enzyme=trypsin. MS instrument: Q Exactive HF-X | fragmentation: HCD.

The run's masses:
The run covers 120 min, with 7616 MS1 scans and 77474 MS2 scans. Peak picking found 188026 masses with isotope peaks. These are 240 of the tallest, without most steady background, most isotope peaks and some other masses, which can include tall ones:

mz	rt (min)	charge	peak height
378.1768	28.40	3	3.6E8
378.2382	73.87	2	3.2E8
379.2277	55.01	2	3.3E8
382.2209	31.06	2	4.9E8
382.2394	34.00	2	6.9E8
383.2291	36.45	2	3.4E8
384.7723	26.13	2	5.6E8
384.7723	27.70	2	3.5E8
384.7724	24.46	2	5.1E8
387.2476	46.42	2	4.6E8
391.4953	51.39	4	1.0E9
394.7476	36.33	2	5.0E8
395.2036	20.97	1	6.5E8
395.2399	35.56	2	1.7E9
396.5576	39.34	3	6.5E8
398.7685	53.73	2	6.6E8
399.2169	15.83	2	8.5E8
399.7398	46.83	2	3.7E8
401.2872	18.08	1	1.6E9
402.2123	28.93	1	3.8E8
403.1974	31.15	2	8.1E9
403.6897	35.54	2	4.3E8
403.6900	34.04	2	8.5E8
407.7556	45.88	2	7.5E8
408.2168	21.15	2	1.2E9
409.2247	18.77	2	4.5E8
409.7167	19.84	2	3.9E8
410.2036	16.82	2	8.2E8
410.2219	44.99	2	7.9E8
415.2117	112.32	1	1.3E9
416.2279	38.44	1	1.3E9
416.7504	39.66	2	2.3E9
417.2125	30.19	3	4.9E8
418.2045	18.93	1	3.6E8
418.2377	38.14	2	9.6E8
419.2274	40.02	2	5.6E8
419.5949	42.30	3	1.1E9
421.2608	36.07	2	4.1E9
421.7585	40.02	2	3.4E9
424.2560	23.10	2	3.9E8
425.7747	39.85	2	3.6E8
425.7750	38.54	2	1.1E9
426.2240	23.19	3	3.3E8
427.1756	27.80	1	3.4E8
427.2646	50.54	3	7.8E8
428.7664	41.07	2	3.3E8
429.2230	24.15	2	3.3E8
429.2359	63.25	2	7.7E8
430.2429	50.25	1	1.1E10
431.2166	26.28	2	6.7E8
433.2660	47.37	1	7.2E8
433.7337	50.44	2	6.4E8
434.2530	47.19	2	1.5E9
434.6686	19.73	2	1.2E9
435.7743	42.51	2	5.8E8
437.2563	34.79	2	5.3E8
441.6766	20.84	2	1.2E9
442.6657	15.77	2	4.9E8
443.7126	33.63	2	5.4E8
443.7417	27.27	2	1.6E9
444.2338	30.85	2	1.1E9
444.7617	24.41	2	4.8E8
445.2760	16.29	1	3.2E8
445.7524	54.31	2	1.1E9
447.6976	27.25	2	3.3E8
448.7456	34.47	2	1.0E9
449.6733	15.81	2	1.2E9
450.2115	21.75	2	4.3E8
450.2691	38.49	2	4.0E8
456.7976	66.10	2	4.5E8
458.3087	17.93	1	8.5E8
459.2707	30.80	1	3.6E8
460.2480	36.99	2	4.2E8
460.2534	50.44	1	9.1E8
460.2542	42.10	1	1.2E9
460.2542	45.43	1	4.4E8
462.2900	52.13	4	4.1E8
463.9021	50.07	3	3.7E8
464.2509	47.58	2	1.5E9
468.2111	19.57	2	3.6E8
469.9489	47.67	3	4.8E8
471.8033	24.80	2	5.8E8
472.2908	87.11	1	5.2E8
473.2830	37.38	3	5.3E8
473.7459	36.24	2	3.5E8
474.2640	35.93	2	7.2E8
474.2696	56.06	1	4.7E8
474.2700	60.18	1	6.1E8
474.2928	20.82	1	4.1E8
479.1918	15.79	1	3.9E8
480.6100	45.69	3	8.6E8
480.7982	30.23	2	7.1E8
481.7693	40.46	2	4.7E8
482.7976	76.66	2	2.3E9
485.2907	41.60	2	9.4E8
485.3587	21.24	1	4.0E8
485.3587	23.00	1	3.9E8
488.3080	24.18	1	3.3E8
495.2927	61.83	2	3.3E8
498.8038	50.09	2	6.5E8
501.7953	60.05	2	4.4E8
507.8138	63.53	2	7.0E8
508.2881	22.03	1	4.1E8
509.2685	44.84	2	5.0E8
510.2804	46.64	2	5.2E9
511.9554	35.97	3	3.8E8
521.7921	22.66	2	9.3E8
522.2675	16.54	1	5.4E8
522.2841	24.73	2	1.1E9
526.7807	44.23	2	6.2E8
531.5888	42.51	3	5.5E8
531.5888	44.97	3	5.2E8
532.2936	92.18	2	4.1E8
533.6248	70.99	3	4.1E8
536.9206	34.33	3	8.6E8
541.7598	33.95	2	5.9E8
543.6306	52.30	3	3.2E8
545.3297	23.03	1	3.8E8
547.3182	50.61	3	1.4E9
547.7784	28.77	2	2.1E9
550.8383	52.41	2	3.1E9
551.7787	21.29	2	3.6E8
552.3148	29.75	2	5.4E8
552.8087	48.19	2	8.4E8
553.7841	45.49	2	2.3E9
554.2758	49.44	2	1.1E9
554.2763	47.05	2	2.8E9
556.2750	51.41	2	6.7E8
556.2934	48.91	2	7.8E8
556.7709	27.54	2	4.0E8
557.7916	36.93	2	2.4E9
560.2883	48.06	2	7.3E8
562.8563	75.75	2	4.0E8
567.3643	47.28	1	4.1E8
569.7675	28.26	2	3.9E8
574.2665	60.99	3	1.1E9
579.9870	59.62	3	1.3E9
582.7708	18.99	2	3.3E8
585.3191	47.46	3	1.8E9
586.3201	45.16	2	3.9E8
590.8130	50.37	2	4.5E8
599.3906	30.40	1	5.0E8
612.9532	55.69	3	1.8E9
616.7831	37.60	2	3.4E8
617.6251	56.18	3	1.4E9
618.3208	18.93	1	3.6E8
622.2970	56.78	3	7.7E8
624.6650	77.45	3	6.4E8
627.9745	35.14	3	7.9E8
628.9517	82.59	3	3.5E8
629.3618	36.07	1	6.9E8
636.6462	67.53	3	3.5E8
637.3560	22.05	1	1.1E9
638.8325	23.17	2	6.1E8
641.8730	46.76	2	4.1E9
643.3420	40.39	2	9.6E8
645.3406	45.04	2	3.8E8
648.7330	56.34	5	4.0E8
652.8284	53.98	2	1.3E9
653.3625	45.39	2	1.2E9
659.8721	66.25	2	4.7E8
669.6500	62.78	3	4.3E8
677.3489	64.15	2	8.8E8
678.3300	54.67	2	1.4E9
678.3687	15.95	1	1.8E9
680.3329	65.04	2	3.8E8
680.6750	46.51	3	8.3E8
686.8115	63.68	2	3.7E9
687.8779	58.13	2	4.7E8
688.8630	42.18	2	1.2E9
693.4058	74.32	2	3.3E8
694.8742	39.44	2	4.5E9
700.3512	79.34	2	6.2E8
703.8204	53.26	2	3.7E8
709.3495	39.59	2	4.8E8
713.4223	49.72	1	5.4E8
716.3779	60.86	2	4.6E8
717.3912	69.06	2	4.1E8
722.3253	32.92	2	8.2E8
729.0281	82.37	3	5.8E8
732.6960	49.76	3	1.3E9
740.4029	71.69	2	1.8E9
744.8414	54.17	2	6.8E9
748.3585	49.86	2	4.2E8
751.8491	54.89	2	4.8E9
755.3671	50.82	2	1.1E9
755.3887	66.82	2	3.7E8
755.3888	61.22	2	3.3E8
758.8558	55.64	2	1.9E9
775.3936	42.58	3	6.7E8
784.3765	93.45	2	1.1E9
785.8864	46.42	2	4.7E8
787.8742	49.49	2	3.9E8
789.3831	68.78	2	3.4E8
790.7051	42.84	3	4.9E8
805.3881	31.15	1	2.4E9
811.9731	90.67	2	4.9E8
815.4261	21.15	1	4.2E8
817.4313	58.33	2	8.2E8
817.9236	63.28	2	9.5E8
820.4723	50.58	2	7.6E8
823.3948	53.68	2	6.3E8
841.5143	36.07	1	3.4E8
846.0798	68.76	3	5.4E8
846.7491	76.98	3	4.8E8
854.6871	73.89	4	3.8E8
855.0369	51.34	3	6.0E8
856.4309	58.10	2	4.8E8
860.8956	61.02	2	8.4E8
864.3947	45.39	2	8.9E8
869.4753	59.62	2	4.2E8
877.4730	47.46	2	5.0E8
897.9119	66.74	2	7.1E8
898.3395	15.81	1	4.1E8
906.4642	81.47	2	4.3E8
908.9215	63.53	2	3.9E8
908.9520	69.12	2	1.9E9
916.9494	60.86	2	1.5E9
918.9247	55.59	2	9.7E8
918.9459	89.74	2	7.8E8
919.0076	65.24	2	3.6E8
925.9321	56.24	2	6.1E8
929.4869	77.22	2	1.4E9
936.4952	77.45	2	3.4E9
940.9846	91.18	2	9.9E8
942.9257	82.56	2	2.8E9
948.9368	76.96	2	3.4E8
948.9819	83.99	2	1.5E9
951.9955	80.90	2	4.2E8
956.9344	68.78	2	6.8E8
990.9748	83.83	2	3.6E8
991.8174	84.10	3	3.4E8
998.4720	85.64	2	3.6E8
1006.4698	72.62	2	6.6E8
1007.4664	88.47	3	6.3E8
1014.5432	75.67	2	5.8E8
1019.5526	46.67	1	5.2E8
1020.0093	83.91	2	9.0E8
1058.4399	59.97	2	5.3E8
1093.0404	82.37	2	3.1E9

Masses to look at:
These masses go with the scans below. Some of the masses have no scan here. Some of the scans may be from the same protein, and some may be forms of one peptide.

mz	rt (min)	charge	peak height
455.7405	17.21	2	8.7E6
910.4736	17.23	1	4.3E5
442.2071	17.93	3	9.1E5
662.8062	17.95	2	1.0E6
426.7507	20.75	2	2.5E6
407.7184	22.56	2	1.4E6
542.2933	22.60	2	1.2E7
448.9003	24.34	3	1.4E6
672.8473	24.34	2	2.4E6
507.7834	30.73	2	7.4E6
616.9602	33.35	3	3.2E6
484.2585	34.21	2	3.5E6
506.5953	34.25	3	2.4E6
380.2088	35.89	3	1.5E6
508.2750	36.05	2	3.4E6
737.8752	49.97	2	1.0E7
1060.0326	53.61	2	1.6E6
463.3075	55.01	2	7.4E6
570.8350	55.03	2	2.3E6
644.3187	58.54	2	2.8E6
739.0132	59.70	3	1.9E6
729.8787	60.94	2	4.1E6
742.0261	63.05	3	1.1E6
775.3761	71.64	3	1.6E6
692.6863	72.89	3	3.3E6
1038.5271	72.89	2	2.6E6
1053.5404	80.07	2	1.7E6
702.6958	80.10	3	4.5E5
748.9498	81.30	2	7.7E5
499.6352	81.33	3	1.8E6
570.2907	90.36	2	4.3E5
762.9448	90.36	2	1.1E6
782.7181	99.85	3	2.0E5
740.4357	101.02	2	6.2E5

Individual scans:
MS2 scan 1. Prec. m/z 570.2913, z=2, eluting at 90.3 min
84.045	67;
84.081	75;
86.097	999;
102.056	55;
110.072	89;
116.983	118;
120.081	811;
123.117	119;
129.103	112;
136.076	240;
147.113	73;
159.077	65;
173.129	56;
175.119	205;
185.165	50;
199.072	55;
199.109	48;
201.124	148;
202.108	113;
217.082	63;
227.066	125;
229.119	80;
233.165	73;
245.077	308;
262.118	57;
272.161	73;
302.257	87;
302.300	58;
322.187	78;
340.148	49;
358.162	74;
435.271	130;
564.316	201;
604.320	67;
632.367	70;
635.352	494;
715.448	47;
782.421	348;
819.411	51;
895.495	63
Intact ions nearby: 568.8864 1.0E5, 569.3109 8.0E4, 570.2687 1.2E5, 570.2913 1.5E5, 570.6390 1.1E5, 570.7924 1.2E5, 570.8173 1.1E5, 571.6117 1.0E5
Possible peptides: {"EDLFAEIFR": "firm"}
Annotated peaks: 84.045 immonium E-H2O; 86.097 immonium L/I; 102.056 a1; 120.081 immonium F; 175.119 y1; 201.124 internal DL-CO; 217.082 a2; 227.066 b2-H2O; 229.119 internal DL; 245.077 b2; 322.187 y2; 340.148 b3-H2O; 358.162 b3; 435.271 y3; 564.316 y4; 635.352 y5; 782.421 y6

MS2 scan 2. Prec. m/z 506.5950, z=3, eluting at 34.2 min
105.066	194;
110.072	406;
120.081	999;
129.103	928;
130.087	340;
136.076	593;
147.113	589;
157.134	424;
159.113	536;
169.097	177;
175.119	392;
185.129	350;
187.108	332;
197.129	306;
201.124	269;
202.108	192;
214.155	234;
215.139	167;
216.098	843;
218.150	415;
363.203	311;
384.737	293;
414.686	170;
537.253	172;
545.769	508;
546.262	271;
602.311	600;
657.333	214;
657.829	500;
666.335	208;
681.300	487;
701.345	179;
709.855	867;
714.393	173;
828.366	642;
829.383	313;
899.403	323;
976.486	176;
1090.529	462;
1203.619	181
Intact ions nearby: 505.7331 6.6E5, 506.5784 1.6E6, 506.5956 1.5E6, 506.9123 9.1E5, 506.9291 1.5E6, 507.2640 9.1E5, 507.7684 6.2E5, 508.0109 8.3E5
Possible peptides: {"VSQINFDRPENAK": "firm"}
Annotated peaks: 120.081 immonium F; 129.103 y1-H2O; 130.087 y1-NH3; 147.113 y1; 159.113 a2; 169.097 b2-H2O; 187.108 b2; 201.124 y2-NH3; 216.098 internal SQ; 218.150 y2; 537.253 y9-NH3++; 545.769 y9++; 602.311 y10++; 657.333 y11-H2O++; 657.829 y11-NH3++; 666.335 y11++; 701.345 y12-NH3++; 709.855 y12++; 714.393 y6; 976.486 y8; 1090.529 y9; 1203.619 y10

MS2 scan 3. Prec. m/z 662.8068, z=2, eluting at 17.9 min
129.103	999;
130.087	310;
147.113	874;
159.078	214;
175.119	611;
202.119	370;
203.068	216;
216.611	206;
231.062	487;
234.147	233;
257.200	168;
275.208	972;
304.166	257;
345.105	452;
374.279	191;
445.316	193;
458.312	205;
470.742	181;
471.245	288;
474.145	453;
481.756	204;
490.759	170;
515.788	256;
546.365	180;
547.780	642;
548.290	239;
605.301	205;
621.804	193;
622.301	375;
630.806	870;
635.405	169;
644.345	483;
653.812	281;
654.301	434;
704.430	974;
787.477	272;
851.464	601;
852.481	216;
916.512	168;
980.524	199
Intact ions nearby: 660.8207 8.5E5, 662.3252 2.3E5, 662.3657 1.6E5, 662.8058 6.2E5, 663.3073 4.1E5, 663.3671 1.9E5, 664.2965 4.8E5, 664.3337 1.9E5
Possible peptides: {"DDNEM(ox)GTTAVKK": "firm"}
Annotated peaks: 129.103 y1-H2O; 130.087 y1-NH3; 147.113 y1; 159.078 internal GT; 203.068 a2; 231.062 b2; 257.200 y2-H2O; 275.208 y2; 345.105 b3; 374.279 y3; 445.316 y4; 474.145 b4; 481.756 y9-H2O++; 490.759 y9++; 546.365 y5; 547.780 y10++; 605.301 y11++; 630.806 p-CH4SO++; 653.812 p-H2O++; 654.301 p-NH3++; 704.430 y7; 851.464 y8; 916.512 y9-CH4SO; 980.524 y9

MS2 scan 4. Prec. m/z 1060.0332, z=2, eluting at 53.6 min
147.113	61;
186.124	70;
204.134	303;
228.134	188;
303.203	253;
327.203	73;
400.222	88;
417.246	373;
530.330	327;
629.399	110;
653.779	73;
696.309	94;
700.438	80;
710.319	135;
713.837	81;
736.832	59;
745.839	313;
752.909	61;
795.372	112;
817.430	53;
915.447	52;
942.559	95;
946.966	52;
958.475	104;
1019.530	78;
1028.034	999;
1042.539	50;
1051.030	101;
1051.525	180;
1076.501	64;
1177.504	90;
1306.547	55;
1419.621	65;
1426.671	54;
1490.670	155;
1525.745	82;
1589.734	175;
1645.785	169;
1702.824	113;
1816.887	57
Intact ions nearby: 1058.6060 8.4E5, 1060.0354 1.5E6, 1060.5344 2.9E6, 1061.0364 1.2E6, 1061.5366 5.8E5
Possible peptides: {"AYSEKVIDHYENPRNVGK": "speculative"}
Annotated peaks: 147.113 y1; 186.124 y2-H2O; 204.134 y2; 303.203 y3; 400.222 y4-NH3; 417.246 y4; 958.475 b16++; 1051.030 p-H2O++; 1051.525 p-NH3++; 1702.824 b14

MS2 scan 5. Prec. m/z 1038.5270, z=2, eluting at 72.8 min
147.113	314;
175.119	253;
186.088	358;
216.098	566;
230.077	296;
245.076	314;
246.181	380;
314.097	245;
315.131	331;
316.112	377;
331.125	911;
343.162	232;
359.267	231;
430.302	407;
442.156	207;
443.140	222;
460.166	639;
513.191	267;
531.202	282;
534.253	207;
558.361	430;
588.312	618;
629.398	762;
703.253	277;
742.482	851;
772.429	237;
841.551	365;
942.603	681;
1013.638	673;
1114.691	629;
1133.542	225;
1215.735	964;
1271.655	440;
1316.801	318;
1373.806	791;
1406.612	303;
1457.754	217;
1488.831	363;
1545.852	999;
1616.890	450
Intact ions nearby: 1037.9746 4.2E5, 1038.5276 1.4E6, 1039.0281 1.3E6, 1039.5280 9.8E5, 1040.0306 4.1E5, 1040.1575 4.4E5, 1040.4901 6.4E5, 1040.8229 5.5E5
Possible peptides: {"TNDEAGDGTTTATVLAQAIVK": "firm"}
Annotated peaks: 147.113 y1; 216.098 b2; 230.077 internal ND; 245.076 internal DE; 246.181 y2; 314.097 b3-NH3; 316.112 internal DEA; 331.125 b3; 359.267 y3; 430.302 y4; 442.156 b4-H2O; 443.140 b4-NH3; 460.166 b4; 513.191 b5-H2O; 531.202 b5; 558.361 y5; 629.398 y6; 703.253 b7; 742.482 y7; 841.551 y8; 942.603 y9; 1013.638 y10; 1114.691 y11; 1215.735 y12; 1373.806 y14; 1488.831 y15; 1545.852 y16; 1616.890 y17

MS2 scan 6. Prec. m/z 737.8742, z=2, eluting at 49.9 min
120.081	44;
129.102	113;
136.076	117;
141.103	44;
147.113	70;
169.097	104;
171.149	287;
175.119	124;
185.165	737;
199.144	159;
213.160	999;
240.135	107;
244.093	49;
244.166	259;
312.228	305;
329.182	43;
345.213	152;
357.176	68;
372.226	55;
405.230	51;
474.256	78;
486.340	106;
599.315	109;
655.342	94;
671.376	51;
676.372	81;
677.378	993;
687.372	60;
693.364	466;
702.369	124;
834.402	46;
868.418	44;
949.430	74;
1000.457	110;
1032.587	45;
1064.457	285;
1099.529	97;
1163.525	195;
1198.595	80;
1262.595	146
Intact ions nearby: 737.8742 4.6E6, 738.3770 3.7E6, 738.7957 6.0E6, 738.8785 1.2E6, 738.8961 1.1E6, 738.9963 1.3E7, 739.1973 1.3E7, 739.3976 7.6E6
Possible peptides: not identified

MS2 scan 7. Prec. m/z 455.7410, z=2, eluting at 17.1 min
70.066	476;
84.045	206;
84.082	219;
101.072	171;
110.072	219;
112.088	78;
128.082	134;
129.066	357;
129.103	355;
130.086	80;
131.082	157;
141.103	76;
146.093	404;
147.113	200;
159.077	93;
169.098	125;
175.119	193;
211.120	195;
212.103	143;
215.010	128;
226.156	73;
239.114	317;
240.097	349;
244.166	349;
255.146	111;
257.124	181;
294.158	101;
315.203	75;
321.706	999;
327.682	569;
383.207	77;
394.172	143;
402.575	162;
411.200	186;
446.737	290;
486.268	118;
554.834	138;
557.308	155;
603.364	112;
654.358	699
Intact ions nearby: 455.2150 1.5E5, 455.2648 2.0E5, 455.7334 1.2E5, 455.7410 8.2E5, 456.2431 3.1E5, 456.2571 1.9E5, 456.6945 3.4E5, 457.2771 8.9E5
Possible peptides: {"QQPAGNAPK": "firm"}
Annotated peaks: 70.066 immonium P; 84.045 immonium Q-NH3; 84.082 immonium K-NH3; 101.072 a1; 129.066 internal AG; 129.103 y1-H2O; 130.086 y1-NH3; 141.103 internal PA-CO; 147.113 y1; 169.098 internal PA; 226.156 y2-H2O; 239.114 b2-H2O; 240.097 b2-NH3; 244.166 y2; 257.124 b2; 315.203 y3; 327.682 y7++; 411.200 internal PAGNA; 446.737 p-H2O++; 486.268 y5; 557.308 y6; 654.358 y7

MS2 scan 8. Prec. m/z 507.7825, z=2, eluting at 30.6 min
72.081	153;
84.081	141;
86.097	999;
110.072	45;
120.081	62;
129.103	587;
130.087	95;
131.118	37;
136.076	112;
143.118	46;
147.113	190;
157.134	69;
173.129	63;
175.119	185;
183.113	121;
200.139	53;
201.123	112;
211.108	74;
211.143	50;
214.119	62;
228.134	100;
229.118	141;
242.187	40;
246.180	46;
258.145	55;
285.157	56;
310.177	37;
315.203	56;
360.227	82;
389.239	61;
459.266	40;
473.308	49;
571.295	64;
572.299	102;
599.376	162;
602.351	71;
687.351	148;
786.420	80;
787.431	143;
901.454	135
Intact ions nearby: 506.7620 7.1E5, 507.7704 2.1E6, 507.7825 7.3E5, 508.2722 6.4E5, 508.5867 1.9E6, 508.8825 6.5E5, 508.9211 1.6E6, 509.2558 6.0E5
Possible peptides: {"LNGQEINVK": "firm"}
Annotated peaks: 72.081 immonium V; 84.081 immonium K-NH3; 86.097 immonium L/I; 129.103 y1-H2O; 130.087 y1-NH3; 147.113 y1; 200.139 a2; 211.108 b2-NH3; 214.119 internal NV; 228.134 b2; 246.180 y2; 285.157 b3; 360.227 y3; 473.308 y4; 602.351 y5; 787.431 y7
Probably co-isolated: IDVNNANVR, 2+, precursor 507.77. Ions: 175.119 y1; 229.118 b2; 459.266 y4; 687.351 y6; 786.420 y7; 901.454 y8

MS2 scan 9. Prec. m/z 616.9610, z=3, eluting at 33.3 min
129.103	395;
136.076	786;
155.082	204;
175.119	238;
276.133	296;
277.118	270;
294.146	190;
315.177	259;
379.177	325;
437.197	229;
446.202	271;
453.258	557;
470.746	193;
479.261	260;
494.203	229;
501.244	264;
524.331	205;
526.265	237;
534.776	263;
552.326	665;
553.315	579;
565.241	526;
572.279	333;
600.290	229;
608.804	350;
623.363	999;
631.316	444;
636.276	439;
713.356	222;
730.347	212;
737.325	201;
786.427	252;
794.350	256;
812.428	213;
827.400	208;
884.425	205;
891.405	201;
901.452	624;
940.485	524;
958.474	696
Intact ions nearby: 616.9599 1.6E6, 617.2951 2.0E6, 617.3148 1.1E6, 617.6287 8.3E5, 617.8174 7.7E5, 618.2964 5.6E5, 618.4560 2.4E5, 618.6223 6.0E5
Possible peptides: {"RAPQVAYDGPGTASDGMR": "firm"}
Annotated peaks: 136.076 immonium Y; 155.082 internal GP; 175.119 y1; 437.197 y9-H2O++; 446.202 y9++; 453.258 b4; 524.331 a5; 552.326 b5; 565.241 y5; 623.363 b6; 636.276 y6; 737.325 y7; 786.427 b7; 794.350 y8; 884.425 b8-NH3; 891.405 y9; 901.452 b8; 958.474 b9

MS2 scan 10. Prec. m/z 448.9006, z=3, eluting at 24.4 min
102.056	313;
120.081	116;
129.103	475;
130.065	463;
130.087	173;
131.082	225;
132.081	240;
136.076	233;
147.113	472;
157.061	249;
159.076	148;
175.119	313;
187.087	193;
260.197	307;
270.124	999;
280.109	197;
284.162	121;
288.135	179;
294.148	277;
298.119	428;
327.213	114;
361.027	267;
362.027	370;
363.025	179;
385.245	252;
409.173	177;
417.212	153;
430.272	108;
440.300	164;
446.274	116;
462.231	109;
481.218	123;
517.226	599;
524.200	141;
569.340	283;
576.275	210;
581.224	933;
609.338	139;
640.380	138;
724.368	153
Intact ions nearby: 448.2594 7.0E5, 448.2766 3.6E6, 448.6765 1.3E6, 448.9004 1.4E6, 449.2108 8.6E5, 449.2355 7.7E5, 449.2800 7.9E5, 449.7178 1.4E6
Possible peptides: {"RAVLEAENSAER": "good"}
Annotated peaks: 102.056 immonium E; 175.119 y1; 327.213 b3; 440.300 b4; 462.231 y4; 569.340 b5; 576.275 y5; 640.380 b6

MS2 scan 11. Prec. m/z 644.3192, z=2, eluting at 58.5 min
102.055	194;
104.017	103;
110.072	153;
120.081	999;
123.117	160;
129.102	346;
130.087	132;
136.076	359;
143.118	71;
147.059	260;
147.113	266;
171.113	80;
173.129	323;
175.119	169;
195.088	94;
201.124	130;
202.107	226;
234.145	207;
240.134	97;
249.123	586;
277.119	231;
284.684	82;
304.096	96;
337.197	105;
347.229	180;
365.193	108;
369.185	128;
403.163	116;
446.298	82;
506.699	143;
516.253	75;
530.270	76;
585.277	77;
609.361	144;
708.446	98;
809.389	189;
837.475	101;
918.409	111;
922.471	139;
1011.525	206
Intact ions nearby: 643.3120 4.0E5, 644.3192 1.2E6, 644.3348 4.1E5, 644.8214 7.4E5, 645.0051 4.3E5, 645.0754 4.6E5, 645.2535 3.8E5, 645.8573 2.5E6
Possible peptides: {"FEC(pam)EVYVLSK": "good"}
Annotated peaks: 102.055 immonium E; 120.081 immonium F; 129.102 y1-H2O; 130.087 y1-NH3; 136.076 immonium Y; 147.113 y1; 173.129 internal LS-CO; 201.124 internal LS; 234.145 y2; 249.123 a2; 277.119 b2; 304.096 internal EC(pam); 347.229 y3; 403.163 internal C(pam)EV; 446.298 y4; 609.361 y5; 837.475 y7; 1011.525 y8

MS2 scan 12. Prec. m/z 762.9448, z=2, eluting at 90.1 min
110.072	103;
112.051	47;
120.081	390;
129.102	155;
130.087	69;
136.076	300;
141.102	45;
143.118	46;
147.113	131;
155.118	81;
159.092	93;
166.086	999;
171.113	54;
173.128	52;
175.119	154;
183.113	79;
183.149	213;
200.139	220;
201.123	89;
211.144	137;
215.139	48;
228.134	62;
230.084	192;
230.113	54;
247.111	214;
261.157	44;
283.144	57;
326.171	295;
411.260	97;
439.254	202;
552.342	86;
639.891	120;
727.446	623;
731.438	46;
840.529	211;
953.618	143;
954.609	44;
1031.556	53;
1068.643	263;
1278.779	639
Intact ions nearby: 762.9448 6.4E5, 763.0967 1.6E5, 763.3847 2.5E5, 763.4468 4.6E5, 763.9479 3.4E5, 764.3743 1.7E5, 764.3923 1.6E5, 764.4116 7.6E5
Possible peptides: {"VM(ox)PLDILPTQLLR": "firm"}
Annotated peaks: 175.119 y1; 183.113 b2-CH4SO; 247.111 b2; 326.171 internal PLD; 439.254 internal PLDI; 552.342 internal PLDIL; 639.891 y11++; 727.446 y6; 840.529 y7; 953.618 y8; 1068.643 y9; 1278.779 y11

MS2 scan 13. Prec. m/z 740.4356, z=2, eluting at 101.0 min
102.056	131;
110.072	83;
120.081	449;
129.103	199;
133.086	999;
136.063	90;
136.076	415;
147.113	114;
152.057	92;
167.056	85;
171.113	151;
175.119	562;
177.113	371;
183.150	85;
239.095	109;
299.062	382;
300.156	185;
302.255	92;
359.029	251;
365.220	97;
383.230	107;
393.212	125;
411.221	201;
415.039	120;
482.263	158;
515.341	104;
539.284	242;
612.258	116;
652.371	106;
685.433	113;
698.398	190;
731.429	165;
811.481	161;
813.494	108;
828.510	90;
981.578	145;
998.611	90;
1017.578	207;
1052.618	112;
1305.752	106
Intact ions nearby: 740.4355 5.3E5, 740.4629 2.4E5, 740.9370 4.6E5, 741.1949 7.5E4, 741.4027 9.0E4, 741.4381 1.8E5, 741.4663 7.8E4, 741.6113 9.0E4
Possible peptides: {"(pyro)-QLSVAGLIAEAIRR": "good"}
Annotated peaks: 102.056 immonium E; 175.119 y1; 383.230 a4; 393.212 b4-H2O; 411.221 b4; 482.263 b5; 515.341 y4; 539.284 b6; 652.371 b7; 698.398 y6-NH3; 731.429 p-H2O++; 811.481 y7-NH3; 828.510 y7; 981.578 y9-NH3; 998.611 y9; 1052.618 y10-NH3; 1305.752 b13

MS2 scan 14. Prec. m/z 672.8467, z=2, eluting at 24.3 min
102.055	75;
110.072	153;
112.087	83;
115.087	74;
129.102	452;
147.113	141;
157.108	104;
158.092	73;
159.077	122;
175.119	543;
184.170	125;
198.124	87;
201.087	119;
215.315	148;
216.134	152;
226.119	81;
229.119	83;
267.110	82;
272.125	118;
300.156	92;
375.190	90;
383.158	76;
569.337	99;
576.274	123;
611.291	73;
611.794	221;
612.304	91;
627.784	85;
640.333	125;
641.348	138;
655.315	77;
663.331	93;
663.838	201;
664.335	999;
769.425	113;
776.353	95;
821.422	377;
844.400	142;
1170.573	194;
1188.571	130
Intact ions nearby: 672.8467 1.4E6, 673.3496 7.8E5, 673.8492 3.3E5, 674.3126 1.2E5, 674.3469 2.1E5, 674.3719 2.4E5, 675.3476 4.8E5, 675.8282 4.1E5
Same neutral mass as scan 10, at another charge and at about the same time. The peaks in common include that scan's b5, y1 and y5.
Possible peptides: {"RAVLEAENSAER": "good"}
Annotated peaks: 102.055 immonium E; 112.087 immonium R-NH3; 157.108 y1-H2O; 158.092 y1-NH3; 175.119 y1; 569.337 b5; 576.274 y5; 663.838 p-H2O++; 664.335 p-NH3++; 769.425 b7; 776.353 y7; 1170.573 b11; 1188.571 y11

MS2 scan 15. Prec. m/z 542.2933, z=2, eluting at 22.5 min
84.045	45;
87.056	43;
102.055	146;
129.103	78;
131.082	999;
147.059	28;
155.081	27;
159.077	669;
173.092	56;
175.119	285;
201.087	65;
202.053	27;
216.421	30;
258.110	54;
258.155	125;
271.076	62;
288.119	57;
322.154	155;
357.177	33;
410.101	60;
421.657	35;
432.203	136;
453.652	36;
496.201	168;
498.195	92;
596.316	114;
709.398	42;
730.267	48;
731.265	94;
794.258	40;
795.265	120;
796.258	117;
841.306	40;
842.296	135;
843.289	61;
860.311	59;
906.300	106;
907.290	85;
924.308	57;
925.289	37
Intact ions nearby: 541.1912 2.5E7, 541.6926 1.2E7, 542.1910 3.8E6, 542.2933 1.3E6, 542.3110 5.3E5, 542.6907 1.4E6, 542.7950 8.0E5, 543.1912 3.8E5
Possible peptides: {"SSTVLPHGTGK": "tentative"}
Annotated peaks: 129.103 y1-H2O; 258.110 b3-H2O; 357.177 b4-H2O; 596.316 y6; 709.398 y7

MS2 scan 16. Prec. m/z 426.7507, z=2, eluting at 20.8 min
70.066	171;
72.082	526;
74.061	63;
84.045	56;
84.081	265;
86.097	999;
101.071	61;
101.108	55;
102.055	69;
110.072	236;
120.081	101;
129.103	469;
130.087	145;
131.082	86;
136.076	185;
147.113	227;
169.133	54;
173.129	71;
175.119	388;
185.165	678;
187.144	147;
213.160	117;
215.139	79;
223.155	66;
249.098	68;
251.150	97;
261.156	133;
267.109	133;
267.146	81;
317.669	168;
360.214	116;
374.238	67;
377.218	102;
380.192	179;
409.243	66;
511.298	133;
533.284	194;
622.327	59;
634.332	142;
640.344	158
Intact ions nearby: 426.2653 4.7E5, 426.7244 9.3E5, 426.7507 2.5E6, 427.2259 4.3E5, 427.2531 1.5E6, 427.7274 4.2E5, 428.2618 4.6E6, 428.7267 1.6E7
Possible peptides: {"VIQ(deam)HLNK": "firm"}
Annotated peaks: 72.082 immonium V; 84.081 immonium K-NH3; 86.097 immonium L/I; 101.108 immonium K; 110.072 immonium H; 129.103 y1-H2O; 130.087 y1-NH3; 147.113 y1; 185.165 a2; 213.160 b2; 223.155 internal HL-CO; 251.150 internal HL; 261.156 y2; 267.109 internal Q(deam)H; 374.238 y3; 377.218 y6++; 380.192 internal IQ(deam)H; 511.298 y4; 640.344 y5

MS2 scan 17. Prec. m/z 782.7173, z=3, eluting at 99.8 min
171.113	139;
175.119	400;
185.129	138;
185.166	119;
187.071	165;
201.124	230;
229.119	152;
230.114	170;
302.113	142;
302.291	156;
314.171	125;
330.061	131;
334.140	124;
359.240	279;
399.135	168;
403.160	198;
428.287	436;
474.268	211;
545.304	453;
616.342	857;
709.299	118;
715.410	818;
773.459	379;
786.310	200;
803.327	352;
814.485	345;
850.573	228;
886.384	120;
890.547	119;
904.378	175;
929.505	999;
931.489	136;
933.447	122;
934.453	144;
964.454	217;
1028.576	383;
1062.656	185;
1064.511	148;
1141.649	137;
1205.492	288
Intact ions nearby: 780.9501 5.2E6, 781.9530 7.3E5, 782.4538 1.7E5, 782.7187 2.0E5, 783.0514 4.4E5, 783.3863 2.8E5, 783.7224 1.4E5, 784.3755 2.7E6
Possible peptides: {"AM(ox)NEAGNITWDVVDVVAADALR": "good"}
Annotated peaks: 171.113 internal VA; 175.119 y1; 185.129 internal AL; 187.071 internal AD; 302.113 internal WD; 314.171 internal DVV; 359.240 y3; 403.160 internal TWD; 474.268 y4; 545.304 y5; 616.342 y6; 715.410 y7; 814.485 y8; 929.505 y9; 1028.576 y10

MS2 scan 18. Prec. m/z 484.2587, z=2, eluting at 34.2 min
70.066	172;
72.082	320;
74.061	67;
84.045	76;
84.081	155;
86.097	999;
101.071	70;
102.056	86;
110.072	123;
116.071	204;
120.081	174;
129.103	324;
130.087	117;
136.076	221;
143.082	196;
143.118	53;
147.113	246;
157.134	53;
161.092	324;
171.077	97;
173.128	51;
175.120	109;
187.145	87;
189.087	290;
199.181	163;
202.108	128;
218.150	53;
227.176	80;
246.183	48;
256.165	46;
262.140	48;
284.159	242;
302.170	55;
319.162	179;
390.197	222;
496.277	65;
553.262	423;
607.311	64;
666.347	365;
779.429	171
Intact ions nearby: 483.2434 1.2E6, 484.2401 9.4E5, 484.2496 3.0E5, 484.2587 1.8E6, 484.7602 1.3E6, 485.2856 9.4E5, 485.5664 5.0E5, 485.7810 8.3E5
Possible peptides: {"STIIYAGDK": "firm"}
Annotated peaks: 74.061 immonium T; 84.081 immonium K-NH3; 86.097 immonium L/I; 129.103 y1-H2O; 130.087 y1-NH3; 136.076 immonium Y; 147.113 y1; 161.092 a2; 171.077 b2-H2O; 189.087 b2; 199.181 internal II-CO; 227.176 internal II; 262.140 y2; 284.159 b3-H2O; 302.170 b3; 319.162 y3; 390.197 y4; 553.262 y5; 666.347 y6; 779.429 y7

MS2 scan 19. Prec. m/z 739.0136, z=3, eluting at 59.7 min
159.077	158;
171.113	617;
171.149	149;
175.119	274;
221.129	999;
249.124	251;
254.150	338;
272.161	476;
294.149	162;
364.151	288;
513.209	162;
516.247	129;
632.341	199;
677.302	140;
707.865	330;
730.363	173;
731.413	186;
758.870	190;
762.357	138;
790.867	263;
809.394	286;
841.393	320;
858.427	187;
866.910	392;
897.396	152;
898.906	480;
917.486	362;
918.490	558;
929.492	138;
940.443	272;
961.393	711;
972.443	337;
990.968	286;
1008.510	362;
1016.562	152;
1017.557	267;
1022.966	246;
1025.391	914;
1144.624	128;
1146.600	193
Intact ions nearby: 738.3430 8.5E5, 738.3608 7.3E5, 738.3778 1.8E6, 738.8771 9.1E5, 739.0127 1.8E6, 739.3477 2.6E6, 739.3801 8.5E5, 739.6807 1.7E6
Possible peptides: {"GITFDTGGISLKPGEGM(ox)DEM(ox)K": "good"}
Annotated peaks: 171.113 b2; 254.150 b3-H2O; 272.161 b3; 294.149 y2; 364.151 internal TFD; 516.247 b5-H2O; 677.302 y12++; 730.363 y14-CH4SO++; 758.870 y15-CH4SO++; 762.357 y14++; 790.867 y15++; 809.394 y16-CH4SO++; 841.393 y16++; 866.910 y17-CH4SO++; 898.906 y17++; 940.443 y18-CH4SO++; 961.393 y9-CH4SO; 972.443 y18++; 990.968 y19-CH4SO++; 1022.966 y19++; 1025.391 y9

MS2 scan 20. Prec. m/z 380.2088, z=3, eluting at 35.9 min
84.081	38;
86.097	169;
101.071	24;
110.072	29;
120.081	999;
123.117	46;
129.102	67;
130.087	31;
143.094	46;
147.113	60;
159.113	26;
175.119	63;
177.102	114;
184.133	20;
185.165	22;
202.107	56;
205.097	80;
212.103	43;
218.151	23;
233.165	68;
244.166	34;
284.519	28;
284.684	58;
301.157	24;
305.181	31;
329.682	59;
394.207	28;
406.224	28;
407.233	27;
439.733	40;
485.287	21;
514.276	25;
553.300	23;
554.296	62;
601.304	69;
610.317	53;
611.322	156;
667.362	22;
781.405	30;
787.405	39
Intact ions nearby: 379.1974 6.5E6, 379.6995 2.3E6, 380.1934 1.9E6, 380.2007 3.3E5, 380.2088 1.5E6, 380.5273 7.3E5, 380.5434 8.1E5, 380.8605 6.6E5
Possible peptides: {"FLPNLQNHR": "good"}
Annotated peaks: 86.097 immonium L/I; 101.071 immonium Q; 110.072 immonium H; 120.081 immonium F; 175.119 y1; 205.097 y3-NH3++; 212.103 internal PN; 233.165 a2; 439.733 y7++; 667.362 y5; 781.405 y6

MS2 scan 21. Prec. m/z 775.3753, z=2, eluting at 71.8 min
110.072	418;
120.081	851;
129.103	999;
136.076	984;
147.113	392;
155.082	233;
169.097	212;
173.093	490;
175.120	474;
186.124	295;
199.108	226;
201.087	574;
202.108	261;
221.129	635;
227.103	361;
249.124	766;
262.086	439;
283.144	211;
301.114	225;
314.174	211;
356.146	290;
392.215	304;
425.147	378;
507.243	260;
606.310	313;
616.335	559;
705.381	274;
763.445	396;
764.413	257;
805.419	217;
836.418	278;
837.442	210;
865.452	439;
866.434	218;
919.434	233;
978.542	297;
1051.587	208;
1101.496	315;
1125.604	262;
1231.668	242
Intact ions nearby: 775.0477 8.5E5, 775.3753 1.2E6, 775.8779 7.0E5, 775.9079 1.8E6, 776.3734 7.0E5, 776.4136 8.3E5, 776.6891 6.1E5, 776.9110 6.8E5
Possible peptides: {"M(ox)NYFLTGGTGFIGR": "good"}
Annotated peaks: 120.081 immonium F; 136.076 immonium Y; 175.120 y1; 262.086 b2; 425.147 b3; 764.413 y8; 865.452 y9; 978.542 y10; 1125.604 y11

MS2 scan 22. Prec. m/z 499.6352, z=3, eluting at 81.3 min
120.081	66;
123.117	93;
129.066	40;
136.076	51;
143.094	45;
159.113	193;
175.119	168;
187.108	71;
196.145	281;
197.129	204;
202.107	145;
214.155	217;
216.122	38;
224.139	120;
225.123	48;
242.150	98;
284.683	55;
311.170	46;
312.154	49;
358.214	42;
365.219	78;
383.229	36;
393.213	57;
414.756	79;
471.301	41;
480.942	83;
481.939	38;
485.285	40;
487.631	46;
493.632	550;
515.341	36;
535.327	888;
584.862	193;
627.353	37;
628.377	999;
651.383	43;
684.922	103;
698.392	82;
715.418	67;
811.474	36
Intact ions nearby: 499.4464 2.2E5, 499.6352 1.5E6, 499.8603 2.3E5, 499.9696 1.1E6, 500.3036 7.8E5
Possible peptides: {"QLSVAGLIAEAIRR": "firm"}
Annotated peaks: 129.066 internal AG; 159.113 internal SV-CO; 175.119 y1; 187.108 internal SV; 214.155 a2; 224.139 b2-H2O; 225.123 b2-NH3; 242.150 b2; 311.170 b3-H2O; 312.154 b3-NH3; 358.214 y6++; 414.756 y7++; 471.301 y8++; 493.632 p-H2O+++; 515.341 y4; 535.327 y10++; 584.862 y11++; 627.353 y5-NH3; 628.377 y12++; 651.383 b7-H2O; 684.922 y13++; 698.392 y6-NH3; 715.418 y6; 811.474 y7-NH3

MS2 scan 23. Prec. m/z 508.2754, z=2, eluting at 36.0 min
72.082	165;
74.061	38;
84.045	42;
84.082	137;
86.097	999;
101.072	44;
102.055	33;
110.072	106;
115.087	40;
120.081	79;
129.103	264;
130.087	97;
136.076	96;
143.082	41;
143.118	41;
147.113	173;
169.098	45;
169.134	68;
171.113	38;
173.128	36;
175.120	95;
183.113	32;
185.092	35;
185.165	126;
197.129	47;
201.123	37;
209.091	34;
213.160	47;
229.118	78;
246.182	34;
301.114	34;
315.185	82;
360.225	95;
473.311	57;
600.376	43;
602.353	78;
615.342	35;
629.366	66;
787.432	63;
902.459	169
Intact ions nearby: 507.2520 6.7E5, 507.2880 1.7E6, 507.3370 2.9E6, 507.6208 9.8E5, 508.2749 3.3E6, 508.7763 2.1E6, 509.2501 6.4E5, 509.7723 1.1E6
Against scan 8, the neutral mass is about 0.99 Da heavier. Shared peaks include scan 8's y1, y2, y3, y4, y5 and y7. Moved by the same mass: scan 8's b2 to 229.118.
Possible peptides: {"LN(deam)GQEINVK": "firm"}
Annotated peaks: 72.082 immonium V; 84.045 immonium E-H2O; 84.082 immonium K-NH3; 86.097 immonium L/I; 101.072 immonium Q; 102.055 immonium E; 129.103 y1-H2O; 130.087 y1-NH3; 147.113 y1; 201.123 a2; 229.118 b2; 246.182 y2; 301.114 internal N(deam)GQ; 360.225 y3; 473.311 y4; 602.353 y5; 787.432 y7; 902.459 y8

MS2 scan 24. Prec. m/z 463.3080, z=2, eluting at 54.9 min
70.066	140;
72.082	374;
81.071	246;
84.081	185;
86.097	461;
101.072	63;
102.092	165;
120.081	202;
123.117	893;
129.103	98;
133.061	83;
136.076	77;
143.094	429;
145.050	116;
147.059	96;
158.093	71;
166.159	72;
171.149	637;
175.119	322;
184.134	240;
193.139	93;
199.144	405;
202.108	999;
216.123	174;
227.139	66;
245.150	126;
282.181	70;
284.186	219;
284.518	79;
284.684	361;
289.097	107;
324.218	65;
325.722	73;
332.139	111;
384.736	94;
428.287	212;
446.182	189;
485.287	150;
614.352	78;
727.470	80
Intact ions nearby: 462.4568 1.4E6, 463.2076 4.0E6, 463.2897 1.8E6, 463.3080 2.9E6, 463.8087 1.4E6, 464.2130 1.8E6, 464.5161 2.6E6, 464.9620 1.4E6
Possible peptides: {"VVVTVPALK": "good"}
Annotated peaks: 70.066 immonium P; 72.082 immonium V; 84.081 immonium K-NH3; 86.097 immonium L/I; 129.103 y1-H2O; 171.149 a2; 199.144 b2; 282.181 internal PAL; 428.287 y4; 727.470 y7

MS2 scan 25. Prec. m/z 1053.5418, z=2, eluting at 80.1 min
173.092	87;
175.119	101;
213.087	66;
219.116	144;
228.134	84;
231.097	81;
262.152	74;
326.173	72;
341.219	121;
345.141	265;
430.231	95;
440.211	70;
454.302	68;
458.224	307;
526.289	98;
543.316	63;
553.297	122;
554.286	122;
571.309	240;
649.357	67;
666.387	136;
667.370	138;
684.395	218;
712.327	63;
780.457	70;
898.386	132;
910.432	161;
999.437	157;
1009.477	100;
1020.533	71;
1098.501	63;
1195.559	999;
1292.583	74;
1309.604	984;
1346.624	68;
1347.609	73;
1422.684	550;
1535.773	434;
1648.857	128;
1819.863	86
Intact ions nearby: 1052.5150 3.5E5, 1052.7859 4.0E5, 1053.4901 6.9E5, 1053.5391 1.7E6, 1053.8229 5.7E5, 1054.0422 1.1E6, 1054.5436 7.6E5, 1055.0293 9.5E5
Possible peptides: {"TENLLLVNPITGEEYSASR": "firm"}
Annotated peaks: 175.119 y1; 213.087 b2-H2O; 228.134 internal NL; 231.097 b2; 262.152 y2; 341.219 internal NLL; 345.141 b3; 430.231 a4; 440.211 b4-H2O; 454.302 internal NLLL; 458.224 b4; 543.316 a5; 553.297 b5-H2O; 554.286 b5-NH3; 571.309 b5; 666.387 b6-H2O; 667.370 b6-NH3; 684.395 b6; 712.327 y6; 898.386 y8; 999.437 y9; 1422.684 y13; 1535.773 y14; 1648.857 y15

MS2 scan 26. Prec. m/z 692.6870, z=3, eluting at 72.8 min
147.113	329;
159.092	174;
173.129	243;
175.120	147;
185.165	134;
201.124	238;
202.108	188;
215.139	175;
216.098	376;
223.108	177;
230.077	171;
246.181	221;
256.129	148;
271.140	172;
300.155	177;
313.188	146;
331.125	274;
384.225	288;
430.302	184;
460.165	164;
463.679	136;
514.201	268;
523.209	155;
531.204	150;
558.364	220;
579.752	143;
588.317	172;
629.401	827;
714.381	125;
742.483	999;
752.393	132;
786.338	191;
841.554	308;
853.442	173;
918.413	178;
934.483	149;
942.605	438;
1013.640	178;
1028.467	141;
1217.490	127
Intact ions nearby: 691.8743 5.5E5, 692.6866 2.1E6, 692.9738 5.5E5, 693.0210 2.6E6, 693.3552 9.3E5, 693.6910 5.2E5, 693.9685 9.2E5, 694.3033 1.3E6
The same neutral mass as scan 5, in a different charge state and at about the same time. The peaks in common include that scan's y2, y4, y5, y6, y7, y8, y9 and y10.
Possible peptides: {"TNDEAGDGTTTATVLAQAIVK": "firm"}
Annotated peaks: 147.113 y1; 173.129 internal TV-CO; 201.124 internal TV; 216.098 b2; 230.077 internal ND; 246.181 y2; 271.140 internal AQA; 313.188 internal LAQ; 331.125 b3; 384.225 internal LAQA; 430.302 y4; 460.165 b4; 531.204 b5; 558.364 y5; 629.401 y6; 742.483 y7; 841.554 y8; 942.605 y9; 1013.640 y10; 1217.490 b13-H2O

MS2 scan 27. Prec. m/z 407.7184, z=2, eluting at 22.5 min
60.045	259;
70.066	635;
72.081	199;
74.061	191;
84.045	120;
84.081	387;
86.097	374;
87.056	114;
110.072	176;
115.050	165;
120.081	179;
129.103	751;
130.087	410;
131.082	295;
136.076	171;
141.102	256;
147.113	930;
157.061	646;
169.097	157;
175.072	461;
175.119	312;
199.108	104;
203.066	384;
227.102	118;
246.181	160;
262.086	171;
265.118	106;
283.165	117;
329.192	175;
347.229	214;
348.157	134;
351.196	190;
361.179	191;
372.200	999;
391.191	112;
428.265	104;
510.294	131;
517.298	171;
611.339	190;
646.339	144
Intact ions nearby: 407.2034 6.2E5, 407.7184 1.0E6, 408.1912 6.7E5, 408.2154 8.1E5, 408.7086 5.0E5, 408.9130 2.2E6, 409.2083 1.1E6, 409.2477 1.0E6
Possible peptides: {"APELQEK": "good"}
Annotated peaks: 70.066 immonium P; 84.045 immonium E-H2O; 84.081 immonium K-NH3; 86.097 immonium L/I; 129.103 y1-H2O; 130.087 y1-NH3; 141.102 a2; 147.113 y1; 169.097 b2; 372.200 y6++; 517.298 y4; 646.339 y5

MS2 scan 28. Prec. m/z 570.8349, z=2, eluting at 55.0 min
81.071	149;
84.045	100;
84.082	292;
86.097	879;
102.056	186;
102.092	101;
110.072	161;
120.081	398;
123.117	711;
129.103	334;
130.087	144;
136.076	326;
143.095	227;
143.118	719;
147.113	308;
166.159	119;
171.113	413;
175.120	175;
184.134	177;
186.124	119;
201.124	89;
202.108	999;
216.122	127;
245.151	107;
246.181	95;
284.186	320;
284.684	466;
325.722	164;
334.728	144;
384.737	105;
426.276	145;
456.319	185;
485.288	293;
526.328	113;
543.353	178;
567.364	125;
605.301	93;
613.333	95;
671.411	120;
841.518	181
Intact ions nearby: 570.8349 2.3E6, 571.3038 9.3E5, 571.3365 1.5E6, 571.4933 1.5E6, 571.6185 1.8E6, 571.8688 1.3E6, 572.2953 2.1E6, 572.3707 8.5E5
Possible peptides: {"GLEGLQSPIVK": "firm"}
Annotated peaks: 84.045 immonium E-H2O; 84.082 immonium K-NH3; 86.097 immonium L/I; 102.056 immonium E; 129.103 y1-H2O; 130.087 y1-NH3; 143.118 a2; 147.113 y1; 171.113 b2; 246.181 y2; 456.319 y4; 526.328 y5-NH3; 543.353 y5; 671.411 y6; 841.518 y8

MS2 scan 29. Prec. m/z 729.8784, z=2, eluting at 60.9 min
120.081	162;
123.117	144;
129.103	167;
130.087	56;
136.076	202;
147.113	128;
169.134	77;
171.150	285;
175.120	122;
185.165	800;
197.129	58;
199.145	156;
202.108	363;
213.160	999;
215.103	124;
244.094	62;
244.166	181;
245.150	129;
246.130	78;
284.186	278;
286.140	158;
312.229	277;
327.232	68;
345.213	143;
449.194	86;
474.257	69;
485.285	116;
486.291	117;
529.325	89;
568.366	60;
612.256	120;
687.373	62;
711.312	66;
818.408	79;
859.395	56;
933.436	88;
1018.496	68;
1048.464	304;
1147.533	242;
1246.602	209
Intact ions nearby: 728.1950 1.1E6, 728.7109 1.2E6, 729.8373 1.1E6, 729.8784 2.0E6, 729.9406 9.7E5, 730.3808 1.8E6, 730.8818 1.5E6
Possible peptides: unidentified

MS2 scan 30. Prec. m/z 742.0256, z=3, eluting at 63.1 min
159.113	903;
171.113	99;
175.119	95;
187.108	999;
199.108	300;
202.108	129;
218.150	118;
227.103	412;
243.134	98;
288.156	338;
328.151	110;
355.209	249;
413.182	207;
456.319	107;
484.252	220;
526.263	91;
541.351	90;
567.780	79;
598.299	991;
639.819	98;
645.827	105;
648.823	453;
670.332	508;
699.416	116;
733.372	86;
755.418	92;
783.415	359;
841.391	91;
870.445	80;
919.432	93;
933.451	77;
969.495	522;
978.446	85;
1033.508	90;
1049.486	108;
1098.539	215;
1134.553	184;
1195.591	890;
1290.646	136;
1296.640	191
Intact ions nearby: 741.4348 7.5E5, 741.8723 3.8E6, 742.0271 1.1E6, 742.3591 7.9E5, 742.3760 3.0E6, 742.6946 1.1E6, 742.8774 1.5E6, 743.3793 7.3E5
Possible peptides: {"(fo)-YSQGNVSAVGVTYDGHTALTR": "speculative"}
Annotated peaks: 175.119 y1; 567.780 y10++; 645.827 y12++; 755.418 y7; 870.445 y8; 1033.508 y9; 1134.553 y10; 1290.646 y12

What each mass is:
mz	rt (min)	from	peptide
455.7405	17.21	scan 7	QQPAGNAPK
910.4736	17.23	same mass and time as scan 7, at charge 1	QQPAGNAPK
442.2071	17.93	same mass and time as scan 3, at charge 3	DDNEM(ox)GTTAVKK
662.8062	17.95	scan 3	DDNEM(ox)GTTAVKK
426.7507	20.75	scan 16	VIQ(deam)HLNK
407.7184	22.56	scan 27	APELQEK
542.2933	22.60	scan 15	SSTVLPHGTGK (uncertain)
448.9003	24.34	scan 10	RAVLEAENSAER
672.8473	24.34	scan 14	RAVLEAENSAER
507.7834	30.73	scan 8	LNGQEINVK
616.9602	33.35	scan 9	RAPQVAYDGPGTASDGMR
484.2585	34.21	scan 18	STIIYAGDK
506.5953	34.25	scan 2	VSQINFDRPENAK
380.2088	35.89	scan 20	FLPNLQNHR
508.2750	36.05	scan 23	LN(deam)GQEINVK
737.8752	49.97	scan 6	unlabelled
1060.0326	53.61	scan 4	AYSEKVIDHYENPRNVGK (only a guess)
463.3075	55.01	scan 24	VVVTVPALK
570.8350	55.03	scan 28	GLEGLQSPIVK
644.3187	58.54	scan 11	FEC(pam)EVYVLSK
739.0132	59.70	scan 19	GITFDTGGISLKPGEGM(ox)DEM(ox)K
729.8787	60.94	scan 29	unlabelled
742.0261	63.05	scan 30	(fo)-YSQGNVSAVGVTYDGHTALTR (only a guess)
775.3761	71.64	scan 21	M(ox)NYFLTGGTGFIGR
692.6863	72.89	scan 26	TNDEAGDGTTTATVLAQAIVK
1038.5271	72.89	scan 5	TNDEAGDGTTTATVLAQAIVK
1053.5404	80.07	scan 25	TENLLLVNPITGEEYSASR
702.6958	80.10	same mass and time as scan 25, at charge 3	TENLLLVNPITGEEYSASR
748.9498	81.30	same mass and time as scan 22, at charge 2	QLSVAGLIAEAIRR
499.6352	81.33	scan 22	QLSVAGLIAEAIRR
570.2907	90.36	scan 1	EDLFAEIFR
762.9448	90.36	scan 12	VM(ox)PLDILPTQLLR
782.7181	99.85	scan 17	AM(ox)NEAGNITWDVVDVVAADALR
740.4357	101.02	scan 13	(pyro)-QLSVAGLIAEAIRR